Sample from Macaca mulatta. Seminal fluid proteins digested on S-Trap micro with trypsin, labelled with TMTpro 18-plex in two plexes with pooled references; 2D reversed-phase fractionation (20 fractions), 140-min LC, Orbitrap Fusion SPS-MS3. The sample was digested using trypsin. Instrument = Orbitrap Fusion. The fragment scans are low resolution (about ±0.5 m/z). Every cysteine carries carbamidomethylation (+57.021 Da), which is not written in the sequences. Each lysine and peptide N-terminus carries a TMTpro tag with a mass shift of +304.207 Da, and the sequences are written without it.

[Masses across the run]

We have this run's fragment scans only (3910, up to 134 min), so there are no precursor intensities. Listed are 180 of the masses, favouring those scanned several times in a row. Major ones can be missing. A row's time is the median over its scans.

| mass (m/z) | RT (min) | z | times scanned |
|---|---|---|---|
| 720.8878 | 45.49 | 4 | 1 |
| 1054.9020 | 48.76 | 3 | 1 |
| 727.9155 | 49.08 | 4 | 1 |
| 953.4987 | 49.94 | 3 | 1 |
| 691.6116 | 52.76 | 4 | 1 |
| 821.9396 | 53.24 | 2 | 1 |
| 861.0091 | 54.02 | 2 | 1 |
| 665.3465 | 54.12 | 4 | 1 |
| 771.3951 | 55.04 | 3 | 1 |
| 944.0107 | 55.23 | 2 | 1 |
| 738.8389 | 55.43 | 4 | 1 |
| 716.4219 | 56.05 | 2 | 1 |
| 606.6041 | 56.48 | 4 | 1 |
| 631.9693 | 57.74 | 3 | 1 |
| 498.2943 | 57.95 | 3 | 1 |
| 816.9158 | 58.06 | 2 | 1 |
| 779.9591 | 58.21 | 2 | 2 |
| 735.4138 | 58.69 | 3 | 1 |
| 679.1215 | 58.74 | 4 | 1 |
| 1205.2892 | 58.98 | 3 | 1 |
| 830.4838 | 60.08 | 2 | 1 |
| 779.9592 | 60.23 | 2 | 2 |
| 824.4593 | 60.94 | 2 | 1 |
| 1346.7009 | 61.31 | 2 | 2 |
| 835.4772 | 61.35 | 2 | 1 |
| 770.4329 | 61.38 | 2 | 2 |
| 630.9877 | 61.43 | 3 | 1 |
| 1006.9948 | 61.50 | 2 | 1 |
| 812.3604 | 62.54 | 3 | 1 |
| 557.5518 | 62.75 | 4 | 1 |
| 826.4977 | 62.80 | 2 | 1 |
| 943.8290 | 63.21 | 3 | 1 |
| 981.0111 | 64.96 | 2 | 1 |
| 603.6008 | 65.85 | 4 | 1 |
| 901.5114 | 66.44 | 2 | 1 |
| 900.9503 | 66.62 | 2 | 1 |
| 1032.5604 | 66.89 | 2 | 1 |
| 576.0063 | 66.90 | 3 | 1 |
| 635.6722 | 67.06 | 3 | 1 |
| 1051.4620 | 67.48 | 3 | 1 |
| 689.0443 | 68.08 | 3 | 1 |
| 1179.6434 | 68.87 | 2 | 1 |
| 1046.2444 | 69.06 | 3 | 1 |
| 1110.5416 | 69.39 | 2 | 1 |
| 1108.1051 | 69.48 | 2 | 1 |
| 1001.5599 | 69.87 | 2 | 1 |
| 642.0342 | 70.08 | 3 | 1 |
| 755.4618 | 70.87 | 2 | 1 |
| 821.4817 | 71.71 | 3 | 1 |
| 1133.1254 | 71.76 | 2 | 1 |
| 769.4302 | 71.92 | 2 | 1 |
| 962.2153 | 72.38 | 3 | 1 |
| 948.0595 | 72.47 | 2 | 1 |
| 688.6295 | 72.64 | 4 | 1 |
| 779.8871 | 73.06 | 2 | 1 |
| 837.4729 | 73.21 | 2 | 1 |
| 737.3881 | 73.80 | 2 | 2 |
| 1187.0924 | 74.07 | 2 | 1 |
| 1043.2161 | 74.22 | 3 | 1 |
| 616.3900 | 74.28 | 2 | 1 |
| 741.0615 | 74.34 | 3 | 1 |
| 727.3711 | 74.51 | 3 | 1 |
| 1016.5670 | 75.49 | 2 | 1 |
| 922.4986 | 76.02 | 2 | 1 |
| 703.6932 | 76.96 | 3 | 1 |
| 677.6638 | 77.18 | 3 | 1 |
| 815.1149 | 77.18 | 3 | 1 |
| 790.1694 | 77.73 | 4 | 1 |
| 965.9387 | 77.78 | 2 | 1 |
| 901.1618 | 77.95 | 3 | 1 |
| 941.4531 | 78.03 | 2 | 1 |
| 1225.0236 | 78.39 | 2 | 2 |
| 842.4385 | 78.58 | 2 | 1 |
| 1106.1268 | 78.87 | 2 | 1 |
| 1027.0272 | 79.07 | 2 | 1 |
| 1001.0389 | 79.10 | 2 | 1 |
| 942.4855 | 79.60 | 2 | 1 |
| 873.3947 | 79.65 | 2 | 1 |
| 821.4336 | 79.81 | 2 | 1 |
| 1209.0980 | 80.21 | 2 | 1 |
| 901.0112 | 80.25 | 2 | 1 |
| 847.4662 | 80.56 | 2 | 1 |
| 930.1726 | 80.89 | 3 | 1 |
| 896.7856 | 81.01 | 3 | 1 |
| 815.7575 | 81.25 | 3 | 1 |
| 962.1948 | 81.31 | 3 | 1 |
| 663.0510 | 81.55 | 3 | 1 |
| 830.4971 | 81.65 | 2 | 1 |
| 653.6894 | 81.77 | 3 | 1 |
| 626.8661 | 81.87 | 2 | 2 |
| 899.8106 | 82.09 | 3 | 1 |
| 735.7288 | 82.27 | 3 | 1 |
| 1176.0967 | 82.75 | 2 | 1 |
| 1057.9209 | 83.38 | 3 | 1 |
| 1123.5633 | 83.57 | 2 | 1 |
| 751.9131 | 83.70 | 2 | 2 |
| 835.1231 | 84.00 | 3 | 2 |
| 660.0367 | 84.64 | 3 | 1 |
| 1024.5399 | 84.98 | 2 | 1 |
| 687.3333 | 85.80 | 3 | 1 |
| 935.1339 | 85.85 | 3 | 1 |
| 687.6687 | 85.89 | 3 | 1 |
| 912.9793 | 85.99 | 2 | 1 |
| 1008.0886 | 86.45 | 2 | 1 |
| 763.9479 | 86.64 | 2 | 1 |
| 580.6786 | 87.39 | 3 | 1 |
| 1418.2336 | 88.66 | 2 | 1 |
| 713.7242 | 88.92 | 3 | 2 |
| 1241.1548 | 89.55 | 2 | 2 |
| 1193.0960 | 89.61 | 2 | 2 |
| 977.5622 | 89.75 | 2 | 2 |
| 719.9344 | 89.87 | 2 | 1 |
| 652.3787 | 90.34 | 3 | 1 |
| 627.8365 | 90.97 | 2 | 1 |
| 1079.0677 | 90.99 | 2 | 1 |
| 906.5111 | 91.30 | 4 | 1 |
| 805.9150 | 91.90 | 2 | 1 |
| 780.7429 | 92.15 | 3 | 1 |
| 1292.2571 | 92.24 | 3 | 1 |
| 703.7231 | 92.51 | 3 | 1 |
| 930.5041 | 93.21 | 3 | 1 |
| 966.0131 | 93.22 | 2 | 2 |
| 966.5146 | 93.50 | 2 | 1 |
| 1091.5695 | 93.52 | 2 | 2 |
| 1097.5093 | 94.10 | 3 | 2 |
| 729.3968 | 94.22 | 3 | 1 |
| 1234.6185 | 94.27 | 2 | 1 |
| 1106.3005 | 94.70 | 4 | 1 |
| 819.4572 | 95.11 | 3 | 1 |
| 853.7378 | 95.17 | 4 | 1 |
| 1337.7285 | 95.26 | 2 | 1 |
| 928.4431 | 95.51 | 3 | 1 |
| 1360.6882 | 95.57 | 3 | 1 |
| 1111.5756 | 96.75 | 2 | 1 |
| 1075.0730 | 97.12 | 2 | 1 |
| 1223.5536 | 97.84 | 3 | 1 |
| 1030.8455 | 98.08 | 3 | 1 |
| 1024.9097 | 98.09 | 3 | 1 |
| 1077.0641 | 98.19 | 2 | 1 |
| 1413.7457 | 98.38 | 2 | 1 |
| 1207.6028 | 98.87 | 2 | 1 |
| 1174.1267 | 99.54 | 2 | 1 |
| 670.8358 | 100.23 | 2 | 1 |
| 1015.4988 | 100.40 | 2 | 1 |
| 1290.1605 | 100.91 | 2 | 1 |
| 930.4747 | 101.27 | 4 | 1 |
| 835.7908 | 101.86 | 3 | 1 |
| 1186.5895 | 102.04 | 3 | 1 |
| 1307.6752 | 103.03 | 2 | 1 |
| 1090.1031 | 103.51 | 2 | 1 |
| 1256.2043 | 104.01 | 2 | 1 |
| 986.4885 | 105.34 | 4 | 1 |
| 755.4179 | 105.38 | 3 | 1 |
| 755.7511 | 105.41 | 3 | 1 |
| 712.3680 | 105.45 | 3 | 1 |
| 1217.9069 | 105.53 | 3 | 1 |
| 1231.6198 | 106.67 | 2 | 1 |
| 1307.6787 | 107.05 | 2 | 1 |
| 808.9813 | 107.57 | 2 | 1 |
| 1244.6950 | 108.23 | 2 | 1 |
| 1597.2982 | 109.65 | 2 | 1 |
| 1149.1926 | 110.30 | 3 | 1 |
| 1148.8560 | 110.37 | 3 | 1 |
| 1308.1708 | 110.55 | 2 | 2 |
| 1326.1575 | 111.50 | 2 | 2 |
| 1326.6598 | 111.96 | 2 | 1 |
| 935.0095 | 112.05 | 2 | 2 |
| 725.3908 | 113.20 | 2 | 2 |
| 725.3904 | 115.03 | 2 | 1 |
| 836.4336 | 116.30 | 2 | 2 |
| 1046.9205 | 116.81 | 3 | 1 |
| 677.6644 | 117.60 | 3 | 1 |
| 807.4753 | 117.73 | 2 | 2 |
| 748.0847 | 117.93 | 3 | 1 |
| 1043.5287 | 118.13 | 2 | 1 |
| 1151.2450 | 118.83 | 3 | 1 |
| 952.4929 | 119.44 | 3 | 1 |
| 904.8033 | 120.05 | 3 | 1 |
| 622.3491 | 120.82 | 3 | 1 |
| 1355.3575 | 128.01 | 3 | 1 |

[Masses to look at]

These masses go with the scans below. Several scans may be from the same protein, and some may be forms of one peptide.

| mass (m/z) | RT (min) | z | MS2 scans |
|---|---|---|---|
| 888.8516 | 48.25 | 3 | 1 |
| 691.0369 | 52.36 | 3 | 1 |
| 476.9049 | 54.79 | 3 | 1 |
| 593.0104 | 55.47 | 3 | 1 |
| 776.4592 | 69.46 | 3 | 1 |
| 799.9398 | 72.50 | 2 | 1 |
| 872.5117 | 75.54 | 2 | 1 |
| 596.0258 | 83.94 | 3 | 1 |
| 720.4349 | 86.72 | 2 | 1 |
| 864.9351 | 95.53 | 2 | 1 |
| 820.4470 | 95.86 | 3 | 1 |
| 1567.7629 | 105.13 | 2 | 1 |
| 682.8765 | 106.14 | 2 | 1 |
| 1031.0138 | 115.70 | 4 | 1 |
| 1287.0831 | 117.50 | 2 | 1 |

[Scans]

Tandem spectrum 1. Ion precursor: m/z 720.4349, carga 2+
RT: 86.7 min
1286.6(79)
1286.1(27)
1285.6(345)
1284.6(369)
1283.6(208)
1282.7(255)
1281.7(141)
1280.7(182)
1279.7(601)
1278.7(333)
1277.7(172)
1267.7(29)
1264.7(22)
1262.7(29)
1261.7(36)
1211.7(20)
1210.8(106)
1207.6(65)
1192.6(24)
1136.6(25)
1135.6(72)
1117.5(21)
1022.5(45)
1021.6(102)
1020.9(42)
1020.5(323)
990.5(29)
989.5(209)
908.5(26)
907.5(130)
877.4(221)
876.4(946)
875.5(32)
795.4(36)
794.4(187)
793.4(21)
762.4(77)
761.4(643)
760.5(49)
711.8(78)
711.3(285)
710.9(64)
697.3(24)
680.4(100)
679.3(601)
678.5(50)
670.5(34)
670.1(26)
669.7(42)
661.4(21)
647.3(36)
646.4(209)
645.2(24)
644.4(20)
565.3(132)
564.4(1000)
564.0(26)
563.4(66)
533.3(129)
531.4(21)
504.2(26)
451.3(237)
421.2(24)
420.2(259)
Rank 1: DLLDDLK
Match confidence: moderate
Not ruled out: DLIDDLK (very low)
Leucine and isoleucine cannot be told apart here.
Source protein: Annexin (ANXA5, A0A1D5Q264)
Peak identities, assuming the first: 564.4 (y_2), 876.4 (b_5), 761.4 (b_4), 679.3 (y_3), 1020.5 (y_6), 711.3 (precursor-H2O^2), 420.2 (b_1), 451.3 (y_1), 877.4 (b_5 iso1), 989.5 (b_6), 646.4 (b_3), 794.4 (y_4), 565.3 (y_2 iso1), 907.5 (y_5), 533.3 (b_2), 680.4 (y_3 iso1), 762.4 (b_4 iso1), 647.3 (b_3 iso1), 795.4 (y_4 iso1), 990.5 (b_6 iso1), 908.5 (y_5 iso1), 421.2 (b_1 iso1), 661.4 (y_3-H2O)

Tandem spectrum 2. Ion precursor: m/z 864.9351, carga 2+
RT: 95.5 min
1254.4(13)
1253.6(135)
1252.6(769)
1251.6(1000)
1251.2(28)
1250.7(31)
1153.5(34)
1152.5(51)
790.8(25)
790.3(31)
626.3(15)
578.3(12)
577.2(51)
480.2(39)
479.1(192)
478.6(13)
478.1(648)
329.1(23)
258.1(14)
Rank 1: VFVGATDSAVPCAM
Match confidence: low
Not ruled out: n/a
Source protein: Glutaminyl-peptide cyclotransferase (QPCT, G7N9U7), if the peptide is right
Peak identities: 1251.6 (b_10), 1252.6 (b_10 iso1), 478.1 (y_4), 577.2 (y_5), 1152.5 (b_9), 1153.5 (b_9 iso1), 578.3 (y_5 iso1)

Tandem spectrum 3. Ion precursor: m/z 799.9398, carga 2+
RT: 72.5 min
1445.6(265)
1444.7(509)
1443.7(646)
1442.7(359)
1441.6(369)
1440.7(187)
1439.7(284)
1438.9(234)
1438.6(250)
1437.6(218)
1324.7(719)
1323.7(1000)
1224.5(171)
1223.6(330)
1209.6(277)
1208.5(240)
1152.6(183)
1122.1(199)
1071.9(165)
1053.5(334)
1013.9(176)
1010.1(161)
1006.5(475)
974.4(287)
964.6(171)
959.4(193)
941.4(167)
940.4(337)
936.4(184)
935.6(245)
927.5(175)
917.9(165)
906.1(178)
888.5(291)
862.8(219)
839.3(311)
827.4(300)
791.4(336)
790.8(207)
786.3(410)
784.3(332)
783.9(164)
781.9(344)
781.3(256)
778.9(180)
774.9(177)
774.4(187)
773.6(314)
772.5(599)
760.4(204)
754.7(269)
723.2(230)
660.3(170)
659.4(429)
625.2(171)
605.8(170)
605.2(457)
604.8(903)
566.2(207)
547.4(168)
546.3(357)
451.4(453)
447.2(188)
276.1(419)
Rank 1: AAVLIYASDDTR
Match confidence: very high
Not ruled out: n/a
Source protein: Alpha-L-iduronidase (IDUA, A0A5F8ALC4)
Peak identities: 1323.7 (b_10), 1324.7 (b_10 iso1), 772.5 (b_5), 1006.5 (b_7), 659.4 (b_4), 276.1 (y_2), 546.3 (b_3), 940.4 (y_8), 791.4 (precursor-H2O^2), 1053.5 (y_9), 1223.6 (y_11), 773.6 (b_5 iso1), 827.4 (y_7), 935.6 (b_6), 1208.5 (b_9), 447.2 (b_2), 936.4 (b_6 iso1), 1152.6 (y_10), 1224.5 (y_11 iso1), 660.3 (b_4 iso1), 547.4 (b_3 iso1), 941.4 (y_8 iso1)

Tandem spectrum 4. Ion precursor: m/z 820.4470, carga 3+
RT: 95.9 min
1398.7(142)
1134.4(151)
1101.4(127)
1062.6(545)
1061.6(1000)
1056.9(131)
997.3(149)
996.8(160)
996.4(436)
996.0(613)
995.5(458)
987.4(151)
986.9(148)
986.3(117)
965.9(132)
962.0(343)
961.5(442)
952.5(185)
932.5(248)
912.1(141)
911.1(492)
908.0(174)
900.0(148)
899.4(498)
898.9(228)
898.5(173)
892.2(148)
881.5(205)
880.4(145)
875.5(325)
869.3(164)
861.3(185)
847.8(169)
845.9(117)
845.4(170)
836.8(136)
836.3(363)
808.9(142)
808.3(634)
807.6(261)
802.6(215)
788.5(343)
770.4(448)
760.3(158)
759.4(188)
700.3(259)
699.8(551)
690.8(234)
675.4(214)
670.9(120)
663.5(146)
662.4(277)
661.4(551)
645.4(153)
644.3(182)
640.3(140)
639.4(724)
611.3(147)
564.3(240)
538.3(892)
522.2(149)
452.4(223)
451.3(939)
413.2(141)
Rank 1: LASVLGSEPSLDSEMTSK
Match confidence: very high
Not ruled out: n/a
Source protein: Dipeptidyl peptidase 3 (DPP3, G7NC55)
Peak identities: 1061.6 (b_8), 451.3 (y_1), 538.3 (y_2), 639.4 (y_3), 808.3 (y_12^2), 996.0 (b_17-H2O^2), 699.8 (y_10^2), 1062.6 (b_8 iso1), 899.4 (y_5), 911.1 (b_15^2), 770.4 (y_4), 961.5 (b_16^2), 836.3 (y_13^2), 788.5 (b_5), 932.5 (b_7), 452.4 (y_1 iso1), 675.4 (b_4), 952.5 (b_16-H2O^2), 1398.7 (y_10), 640.3 (y_3 iso1), 1101.4 (y_7), 670.9 (b_11-H2O^2), 845.9 (b_14^2), 986.3 (y_6 or y_16^2)

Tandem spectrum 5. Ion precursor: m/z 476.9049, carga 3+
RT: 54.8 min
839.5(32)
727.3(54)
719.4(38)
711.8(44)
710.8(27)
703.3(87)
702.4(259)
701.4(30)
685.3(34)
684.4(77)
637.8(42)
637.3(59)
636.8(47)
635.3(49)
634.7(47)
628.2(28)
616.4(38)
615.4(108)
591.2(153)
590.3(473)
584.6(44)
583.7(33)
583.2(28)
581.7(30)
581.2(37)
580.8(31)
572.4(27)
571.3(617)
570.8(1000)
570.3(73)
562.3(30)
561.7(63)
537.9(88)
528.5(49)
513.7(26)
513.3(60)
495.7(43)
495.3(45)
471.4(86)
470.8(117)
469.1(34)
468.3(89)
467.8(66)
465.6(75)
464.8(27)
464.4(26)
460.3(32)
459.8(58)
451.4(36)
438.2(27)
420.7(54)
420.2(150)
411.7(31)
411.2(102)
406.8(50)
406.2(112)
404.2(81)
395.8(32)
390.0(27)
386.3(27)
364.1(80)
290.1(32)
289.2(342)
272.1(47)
Rank 1: YFSHWDNR
Match confidence: very high
Not ruled out: n/a
Source protein: Glutaminyl-peptide cyclotransferase (QPCT, G7N9U7)
Peak identities: 570.8 (b_6^2), 590.3 (y_4), 289.2 (y_2), 702.4 (b_3), 591.2 (y_4 iso1), 420.2 (b_4^2), 615.4 (b_2), 411.2 (b_4-H2O^2), 468.3 (b_1), 703.3 (b_3 iso1), 404.2 (y_3), 364.1 (y_5^2), 684.4 (b_3-H2O), 513.3 (b_5^2), 727.3 (y_5), 616.4 (b_2 iso1), 685.3 (b_3-H2O iso1), 469.1 (b_1 iso1), 839.5 (b_4)

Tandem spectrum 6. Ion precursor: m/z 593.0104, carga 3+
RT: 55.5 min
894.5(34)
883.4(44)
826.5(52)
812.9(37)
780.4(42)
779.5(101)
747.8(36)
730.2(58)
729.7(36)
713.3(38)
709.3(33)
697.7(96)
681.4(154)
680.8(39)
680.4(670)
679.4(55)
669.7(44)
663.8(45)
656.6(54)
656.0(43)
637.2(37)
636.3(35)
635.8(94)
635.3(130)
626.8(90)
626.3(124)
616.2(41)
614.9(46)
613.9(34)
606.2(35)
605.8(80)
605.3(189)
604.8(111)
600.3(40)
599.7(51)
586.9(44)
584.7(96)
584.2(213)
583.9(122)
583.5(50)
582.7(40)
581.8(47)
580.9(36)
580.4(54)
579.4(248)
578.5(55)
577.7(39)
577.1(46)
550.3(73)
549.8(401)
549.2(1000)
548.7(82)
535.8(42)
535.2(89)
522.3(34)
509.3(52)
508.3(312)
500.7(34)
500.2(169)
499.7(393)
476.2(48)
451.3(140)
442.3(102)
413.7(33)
Rank 1: HVGDLGN[Deamidated]VTAGK
Match confidence: very high
Not ruled out: n/a
Source protein: Superoxide dismutase [Cu-Zn] (SOD1, Q8HXQ0)
Peak identities: 549.2 (b_8^2), 680.4 (y_4), 499.7 (b_7^2), 508.3 (y_2), 579.4 (y_3), 451.3 (y_1), 635.3 (b_10^2), 442.3 (b_1 or b_6^2), 779.5 (y_5), 626.8 (b_10-NH3^2 or b_10-H2O^2), 509.3 (y_2 iso1), 826.5 (b_5), 476.2 (y_7^2), 883.4 (b_6), 780.4 (y_5 iso1), 713.3 (b_4), 894.5 (y_6)

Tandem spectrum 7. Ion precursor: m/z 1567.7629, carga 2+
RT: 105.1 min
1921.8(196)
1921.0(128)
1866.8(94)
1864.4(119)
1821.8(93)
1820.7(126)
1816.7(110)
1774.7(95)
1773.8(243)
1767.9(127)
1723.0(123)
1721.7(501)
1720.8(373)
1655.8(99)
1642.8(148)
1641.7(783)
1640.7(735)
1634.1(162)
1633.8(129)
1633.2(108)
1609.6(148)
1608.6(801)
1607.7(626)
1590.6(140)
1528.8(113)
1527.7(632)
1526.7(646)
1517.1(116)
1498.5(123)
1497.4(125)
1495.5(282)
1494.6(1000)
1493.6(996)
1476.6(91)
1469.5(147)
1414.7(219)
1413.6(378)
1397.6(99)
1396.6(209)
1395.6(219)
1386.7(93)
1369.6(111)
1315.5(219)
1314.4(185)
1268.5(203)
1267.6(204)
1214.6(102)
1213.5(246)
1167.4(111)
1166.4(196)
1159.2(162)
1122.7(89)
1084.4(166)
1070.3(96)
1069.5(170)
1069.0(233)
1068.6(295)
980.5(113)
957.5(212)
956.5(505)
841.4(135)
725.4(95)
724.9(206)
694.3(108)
Rank 1: GAFNFDQETVINPETGEQIQSWYR selected as M+1
Match confidence: high
Not ruled out: n/a
Source protein: Dipeptidyl peptidase 3 (DPP3, G7NC55)
Peak identities: 1494.6 (y_12 iso1), 1493.6 (y_12), 1641.7 (b_12 iso1), 1640.7 (b_12), 1526.7 (b_11), 1527.7 (b_11 iso1), 1607.7 (y_13), 956.5 (b_6), 1413.6 (b_10), 1720.8 (y_14), 1213.5 (b_8), 1395.6 (b_10-H2O), 1414.7 (b_10 iso1), 957.5 (b_6 iso1), 1396.6 (y_11 or b_10-NH3), 1267.6 (y_10), 1268.5 (y_10 iso1), 1166.4 (y_9), 1314.4 (b_9), 1084.4 (b_7), 1590.6 (y_13-NH3), 841.4 (b_5), 1921.0 (y_16), 980.5 (y_7), 1167.4 (y_9 iso1), 694.3 (b_4), 1214.6 (b_8 iso1), 1866.8 (b_14), 1386.7 (y_23^2)

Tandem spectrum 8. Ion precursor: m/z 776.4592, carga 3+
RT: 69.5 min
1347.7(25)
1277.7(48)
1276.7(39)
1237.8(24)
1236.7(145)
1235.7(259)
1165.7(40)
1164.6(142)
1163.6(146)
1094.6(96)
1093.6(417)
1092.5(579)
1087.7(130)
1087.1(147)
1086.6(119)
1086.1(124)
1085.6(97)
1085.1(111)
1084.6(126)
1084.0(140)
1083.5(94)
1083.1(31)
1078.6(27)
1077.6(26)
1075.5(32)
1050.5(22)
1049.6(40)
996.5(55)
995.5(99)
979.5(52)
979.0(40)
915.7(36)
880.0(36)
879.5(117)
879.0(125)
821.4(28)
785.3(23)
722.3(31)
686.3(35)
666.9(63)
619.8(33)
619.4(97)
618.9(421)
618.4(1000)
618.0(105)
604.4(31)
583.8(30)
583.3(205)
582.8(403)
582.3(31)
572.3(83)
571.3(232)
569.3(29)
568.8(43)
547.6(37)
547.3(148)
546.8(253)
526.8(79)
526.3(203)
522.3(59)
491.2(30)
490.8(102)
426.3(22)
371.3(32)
Rank 1: KNEALAPPLVDAEPVR
Match confidence: very high
Not ruled out: n/a
Source protein: Alpha-1,6-mannosyl-glycoprotein 2-beta-N-acetylglucosaminyltransferase (MGAT2, G7MXP7)
Peak identities: 618.4 (b_6^2), 1092.5 (y_10), 1093.6 (y_10 iso1), 1235.7 (b_6), 546.8 (y_10^2), 571.3 (y_5), 583.3 (b_5^2), 526.3 (b_4^2), 1163.6 (y_11), 1236.7 (b_6 iso1), 879.0 (b_11^2), 490.8 (b_3^2), 995.5 (y_9), 572.3 (y_5 iso1), 666.9 (b_7^2), 996.5 (y_9 iso1), 979.0 (b_13^2), 1276.7 (y_12), 686.3 (y_6), 371.3 (y_3), 1075.5 (y_10-NH3), 582.3 (y_11^2), 821.4 (b_10^2), 1347.7 (y_13), 785.3 (y_7), 426.3 (b_2^2)

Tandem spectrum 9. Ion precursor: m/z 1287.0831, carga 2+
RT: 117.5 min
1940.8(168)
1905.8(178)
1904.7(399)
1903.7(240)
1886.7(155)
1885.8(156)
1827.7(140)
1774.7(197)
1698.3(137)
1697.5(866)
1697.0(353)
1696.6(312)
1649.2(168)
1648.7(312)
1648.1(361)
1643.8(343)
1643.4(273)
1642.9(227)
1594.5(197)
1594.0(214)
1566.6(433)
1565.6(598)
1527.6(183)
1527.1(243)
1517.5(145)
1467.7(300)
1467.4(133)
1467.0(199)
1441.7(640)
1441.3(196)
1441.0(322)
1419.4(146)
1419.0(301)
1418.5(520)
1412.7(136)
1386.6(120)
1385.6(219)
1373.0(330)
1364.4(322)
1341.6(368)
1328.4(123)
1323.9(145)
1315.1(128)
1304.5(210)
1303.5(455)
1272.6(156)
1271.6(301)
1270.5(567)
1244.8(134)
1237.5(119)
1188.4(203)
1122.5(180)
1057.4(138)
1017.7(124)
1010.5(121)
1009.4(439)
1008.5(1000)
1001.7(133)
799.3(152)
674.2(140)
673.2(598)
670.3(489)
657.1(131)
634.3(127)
Rank 1: YSDESGNMDFDNFISCLVR
Match confidence: high
Not ruled out: n/a
Source protein: EF-hand domain-containing protein (EGK_10516, G7NMT5)
Peak identities: 1008.5 (y_8), 1565.6 (b_11), 1270.5 (y_10), 670.3 (b_3), 1303.5 (b_9), 1009.4 (y_8 iso1), 1566.6 (b_11 iso1), 1271.6 (y_10 iso1), 1903.7 (y_16), 1385.6 (y_11), 1304.5 (b_9 iso1), 1188.4 (b_8), 1774.7 (y_15), 1885.8 (y_16-H2O), 1886.7 (y_16-H2O iso1), 799.3 (b_4), 1057.4 (b_7), 634.3 (y_5), 1386.6 (y_11 iso1)

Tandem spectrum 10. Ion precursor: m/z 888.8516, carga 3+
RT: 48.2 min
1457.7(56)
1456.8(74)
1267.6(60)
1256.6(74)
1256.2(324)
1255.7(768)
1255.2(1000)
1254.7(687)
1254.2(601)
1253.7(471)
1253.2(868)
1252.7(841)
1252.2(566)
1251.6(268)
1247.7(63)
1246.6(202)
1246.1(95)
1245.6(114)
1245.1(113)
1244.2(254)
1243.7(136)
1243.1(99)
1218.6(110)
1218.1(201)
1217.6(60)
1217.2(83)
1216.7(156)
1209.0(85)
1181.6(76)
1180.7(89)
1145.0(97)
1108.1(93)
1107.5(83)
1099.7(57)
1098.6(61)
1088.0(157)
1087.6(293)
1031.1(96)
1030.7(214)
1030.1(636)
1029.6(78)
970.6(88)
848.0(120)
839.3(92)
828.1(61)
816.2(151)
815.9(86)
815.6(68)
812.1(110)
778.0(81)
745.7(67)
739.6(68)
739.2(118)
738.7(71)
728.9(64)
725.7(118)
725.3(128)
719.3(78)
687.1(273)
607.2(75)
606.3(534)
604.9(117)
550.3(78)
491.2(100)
Rank 1: ADDLGKGGNEESKK
Match confidence: very high
Not ruled out: n/a
Source protein: Superoxide dismutase [Cu-Zn] (SOD1, Q8HXQ0)
Peak identities: 1030.1 (y_11^2), 606.3 (b_3), 1087.6 (y_12^2), 848.0 (b_11^2), 725.7 (y_12^3), 604.9 (b_6^2), 491.2 (b_2), 1145.0 (y_13^2), 1108.1 (b_13^2), 1180.7 (a_6), 970.6 (y_3), 719.3 (b_4), 550.3 (y_4^2), 607.2 (b_3 iso1), 1456.8 (y_8), 728.9 (y_8^2), 1098.6 (b_13-H2O^2), 1457.7 (y_8 iso1)

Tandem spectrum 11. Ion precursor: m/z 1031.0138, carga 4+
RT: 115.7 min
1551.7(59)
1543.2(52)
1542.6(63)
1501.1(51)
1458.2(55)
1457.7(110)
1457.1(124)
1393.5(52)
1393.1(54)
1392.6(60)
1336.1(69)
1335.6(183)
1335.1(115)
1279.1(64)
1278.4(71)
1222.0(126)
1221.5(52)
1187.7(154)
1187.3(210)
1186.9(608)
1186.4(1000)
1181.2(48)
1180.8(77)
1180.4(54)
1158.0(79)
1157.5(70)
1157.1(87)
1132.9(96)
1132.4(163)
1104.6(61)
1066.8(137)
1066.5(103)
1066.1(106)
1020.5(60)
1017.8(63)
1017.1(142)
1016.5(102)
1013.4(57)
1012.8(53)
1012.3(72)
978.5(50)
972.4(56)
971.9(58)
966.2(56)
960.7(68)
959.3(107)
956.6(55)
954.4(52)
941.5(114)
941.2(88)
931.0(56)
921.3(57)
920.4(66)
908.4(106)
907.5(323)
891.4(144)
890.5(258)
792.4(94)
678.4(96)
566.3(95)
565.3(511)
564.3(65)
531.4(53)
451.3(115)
Rank 1: LIPSPFPEVWHTMDDNEENLDESTIDNLNK
Match confidence: very high
Not ruled out: n/a
Source protein: Glutaminyl-peptide cyclotransferase (QPCT, G7N9U7)
Peak identities: 565.3 (y_2), 907.5 (y_5), 890.5 (y_5-NH3), 1335.6 (b_20^2), 891.4 (y_5-NH3 iso1), 1222.0 (b_18^2), 1457.1 (b_22^2), 451.3 (y_1), 941.5 (b_6-H2O), 908.4 (y_5 iso1), 678.4 (y_3), 566.3 (y_2 iso1), 792.4 (y_4), 1157.1 (b_17^2), 920.4 (b_13^2), 1104.6 (y_7-NH3), 1020.5 (y_6), 1392.6 (b_21^2), 531.4 (b_2)

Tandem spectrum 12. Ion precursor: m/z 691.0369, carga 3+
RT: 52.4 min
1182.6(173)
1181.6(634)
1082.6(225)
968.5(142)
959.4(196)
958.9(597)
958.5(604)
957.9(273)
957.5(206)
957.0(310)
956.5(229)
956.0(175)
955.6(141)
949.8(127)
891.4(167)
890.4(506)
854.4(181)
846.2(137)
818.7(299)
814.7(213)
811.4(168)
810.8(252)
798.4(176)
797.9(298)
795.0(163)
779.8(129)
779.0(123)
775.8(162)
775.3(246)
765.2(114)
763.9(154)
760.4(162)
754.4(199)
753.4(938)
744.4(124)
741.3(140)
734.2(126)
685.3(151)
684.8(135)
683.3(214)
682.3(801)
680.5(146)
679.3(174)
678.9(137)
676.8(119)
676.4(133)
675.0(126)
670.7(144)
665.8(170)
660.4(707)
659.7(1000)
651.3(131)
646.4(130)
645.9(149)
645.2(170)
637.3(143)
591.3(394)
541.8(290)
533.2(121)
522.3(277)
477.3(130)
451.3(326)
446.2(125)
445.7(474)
Rank 1: GDYTLNNVHACAK
Match confidence: very high
Not ruled out: n/a
Source protein: Complement component C8 beta chain (EGK_00817, G7MH97)
Peak identities: 659.7 (b_9^2), 753.4 (y_4), 682.3 (y_3), 1181.6 (b_8), 890.4 (y_5), 445.7 (y_5^2), 591.3 (b_8^2), 451.3 (y_1), 797.9 (y_11^2), 541.8 (b_7^2), 522.3 (y_2), 810.8 (b_12^2), 775.3 (b_11^2), 1082.6 (b_7), 683.3 (y_3 iso1), 754.4 (y_4 iso1), 854.4 (b_5), 1182.6 (b_8 iso1), 665.8 (y_9^2), 891.4 (y_5 iso1), 685.3 (precursor-H2O^3), 968.5 (b_6), 741.3 (b_4), 477.3 (b_2)

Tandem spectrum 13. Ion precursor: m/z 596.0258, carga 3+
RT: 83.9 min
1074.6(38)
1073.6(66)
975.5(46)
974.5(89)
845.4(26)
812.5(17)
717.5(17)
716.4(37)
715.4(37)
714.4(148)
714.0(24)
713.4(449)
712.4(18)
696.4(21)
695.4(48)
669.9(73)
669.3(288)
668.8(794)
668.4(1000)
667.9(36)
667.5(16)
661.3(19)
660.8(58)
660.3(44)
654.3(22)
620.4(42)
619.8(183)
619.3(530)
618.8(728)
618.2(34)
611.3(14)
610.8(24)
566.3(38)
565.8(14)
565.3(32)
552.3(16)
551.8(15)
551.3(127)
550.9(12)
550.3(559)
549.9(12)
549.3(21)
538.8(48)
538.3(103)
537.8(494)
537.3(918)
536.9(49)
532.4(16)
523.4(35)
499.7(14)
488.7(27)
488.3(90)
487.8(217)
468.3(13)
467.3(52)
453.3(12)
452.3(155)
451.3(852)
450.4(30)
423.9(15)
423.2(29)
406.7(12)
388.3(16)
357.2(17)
Rank 1: IGGAIEEVYVK
Match confidence: very high
Not ruled out: n/a
Source protein: Complement component C8 beta chain (EGK_00817, G7MH97)
Peak identities: 668.4 (b_10^2), 537.3 (b_8^2), 451.3 (y_1), 618.8 (b_9^2), 550.3 (y_2), 713.4 (y_3), 487.8 (b_7^2), 452.3 (y_1 iso1), 974.5 (b_7), 1073.6 (b_8), 695.4 (y_3-H2O), 975.5 (b_7 iso1), 1074.6 (b_8 iso1), 423.2 (b_6^2), 845.4 (b_6)

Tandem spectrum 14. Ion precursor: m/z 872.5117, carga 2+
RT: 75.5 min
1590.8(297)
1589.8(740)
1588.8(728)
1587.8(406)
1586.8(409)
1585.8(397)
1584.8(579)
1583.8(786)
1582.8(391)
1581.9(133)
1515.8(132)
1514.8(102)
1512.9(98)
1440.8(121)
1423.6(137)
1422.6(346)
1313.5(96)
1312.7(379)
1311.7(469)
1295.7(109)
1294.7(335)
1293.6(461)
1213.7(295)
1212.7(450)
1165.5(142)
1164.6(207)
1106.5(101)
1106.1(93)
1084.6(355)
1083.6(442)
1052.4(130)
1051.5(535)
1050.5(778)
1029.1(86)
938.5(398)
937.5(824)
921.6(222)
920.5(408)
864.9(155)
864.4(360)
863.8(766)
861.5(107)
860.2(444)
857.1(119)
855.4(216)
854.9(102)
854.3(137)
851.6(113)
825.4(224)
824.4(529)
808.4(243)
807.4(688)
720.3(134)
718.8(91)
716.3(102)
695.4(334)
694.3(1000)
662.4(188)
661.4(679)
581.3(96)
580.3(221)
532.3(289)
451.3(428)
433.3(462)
Rank 1: QVEYLINEK
Match confidence: very high
Not ruled out: n/a
Source protein: Aspartate aminotransferase (GOT1, H9EVG6)
Peak identities: 694.3 (y_3), 937.5 (b_5), 1050.5 (b_6), 863.8 (precursor-H2O^2), 807.4 (y_4), 661.4 (b_3), 1051.5 (b_6 iso1), 824.4 (b_4), 1311.7 (y_8), 433.3 (b_1), 1293.6 (b_8), 1212.7 (y_7), 1083.6 (y_6), 451.3 (y_1), 920.5 (y_5), 938.5 (b_5 iso1), 1312.7 (y_8 iso1), 864.4 (precursor-NH3^2), 1084.6 (y_6 iso1), 1294.7 (b_8 iso1), 695.4 (y_3 iso1), 1213.7 (y_7 iso1), 532.3 (b_2), 808.4 (y_4 iso1), 825.4 (b_4 iso1), 921.6 (y_5 iso1), 580.3 (y_2), 1164.6 (b_7), 662.4 (b_3 iso1), 1165.5 (b_7 iso1), 581.3 (y_2 iso1)

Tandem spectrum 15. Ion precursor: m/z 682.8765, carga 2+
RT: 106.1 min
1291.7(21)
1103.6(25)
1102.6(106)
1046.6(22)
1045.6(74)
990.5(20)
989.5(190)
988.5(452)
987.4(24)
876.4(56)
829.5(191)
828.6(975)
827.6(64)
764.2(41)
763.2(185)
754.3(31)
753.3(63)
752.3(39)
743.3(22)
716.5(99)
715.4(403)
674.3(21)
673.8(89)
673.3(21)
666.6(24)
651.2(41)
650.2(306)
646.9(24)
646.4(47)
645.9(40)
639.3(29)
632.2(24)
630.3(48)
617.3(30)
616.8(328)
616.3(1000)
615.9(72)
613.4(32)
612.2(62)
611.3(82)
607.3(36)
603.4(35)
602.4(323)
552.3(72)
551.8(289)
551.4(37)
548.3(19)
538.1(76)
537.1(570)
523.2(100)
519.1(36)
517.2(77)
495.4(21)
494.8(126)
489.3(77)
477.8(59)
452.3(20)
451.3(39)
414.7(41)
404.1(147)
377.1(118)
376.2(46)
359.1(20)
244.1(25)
Rank 1: ALLLLCGGED
Match confidence: very high
Not ruled out: n/a
Source protein: Annexin (ANXA5, A0A1D5Q264)
Peak identities: 828.6 (b_5), 537.1 (y_5), 988.5 (b_6), 715.4 (b_4), 602.4 (b_3), 650.2 (y_6), 829.5 (b_5 iso1), 763.2 (y_7), 377.1 (y_4), 1102.6 (b_8), 716.5 (b_4 iso1), 673.8 (precursor-H2O^2), 489.3 (b_2), 538.1 (y_5 iso1), 1045.6 (b_7), 876.4 (y_8), 376.2 (b_1), 764.2 (y_7 iso1), 651.2 (y_6 iso1), 519.1 (y_5-H2O), 603.4 (b_3 iso1), 1103.6 (b_8 iso1), 632.2 (y_6-H2O), 1046.6 (b_7 iso1), 359.1 (y_4-H2O)

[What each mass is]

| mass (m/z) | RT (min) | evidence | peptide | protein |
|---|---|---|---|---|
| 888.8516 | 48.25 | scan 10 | ADDLGKGGNEESKK | SOD1 |
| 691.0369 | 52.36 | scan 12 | GDYTLNNVHACAK | Complement component C8 beta chain (G7MH97) |
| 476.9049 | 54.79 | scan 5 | YFSHWDNR | QPCT |
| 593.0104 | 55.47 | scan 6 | HVGDLGN[Deamidated]VTAGK | SOD1 |
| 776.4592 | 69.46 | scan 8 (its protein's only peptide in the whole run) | KNEALAPPLVDAEPVR | MGAT2 (rests on one peptide) |
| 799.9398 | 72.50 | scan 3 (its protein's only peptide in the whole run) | AAVLIYASDDTR | IDUA (rests on one peptide) |
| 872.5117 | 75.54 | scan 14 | QVEYLINEK | GOT1 |
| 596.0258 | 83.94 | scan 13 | IGGAIEEVYVK | Complement component C8 beta chain (G7MH97) |
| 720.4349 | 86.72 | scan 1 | DLLDDLK (I or L uncertain) | ANXA5 |
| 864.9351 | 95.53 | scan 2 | VFVGATDSAVPCAM (uncertain) | QPCT, if the peptide is right |
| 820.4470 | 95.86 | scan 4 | LASVLGSEPSLDSEMTSK | DPP3 |
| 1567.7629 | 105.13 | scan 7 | GAFNFDQETVINPETGEQIQSWYR selected as M+1 | DPP3 |
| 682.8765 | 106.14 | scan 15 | ALLLLCGGED | ANXA5 |
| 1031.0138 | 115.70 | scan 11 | LIPSPFPEVWHTMDDNEENLDESTIDNLNK | QPCT |
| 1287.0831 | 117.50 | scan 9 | YSDESGNMDFDNFISCLVR | EF-hand domain-containing protein (G7NMT5) |

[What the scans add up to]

- Scans 1 and 15: 2 peptides of Annexin (ANXA5, A0A1D5Q264). These scans cover residues 64-70 and 349-358 of its 358 residues.
- Scans 4 and 7: 2 peptides of Dipeptidyl peptidase 3 (DPP3, G7NC55). These scans cover residues 216-233 and 467-490 of its 737 residues.
- Scans 5 and 11: 2 peptides of Glutaminyl-peptide cyclotransferase (QPCT, G7N9U7). These scans cover residues 145-152 and 320-349 of its 361 residues. Scan 2 may belong here too.
- Scans 6 and 10: 2 peptides of Superoxide dismutase [Cu-Zn] (SOD1, Q8HXQ0). These scans cover residues 81-92 and 124-137 of its 154 residues.
- Scans 12 and 13: 2 peptides of Complement component C8 beta chain (EGK_00817, G7MH97). These scans cover residues 368-380 and 385-395 of its 591 residues.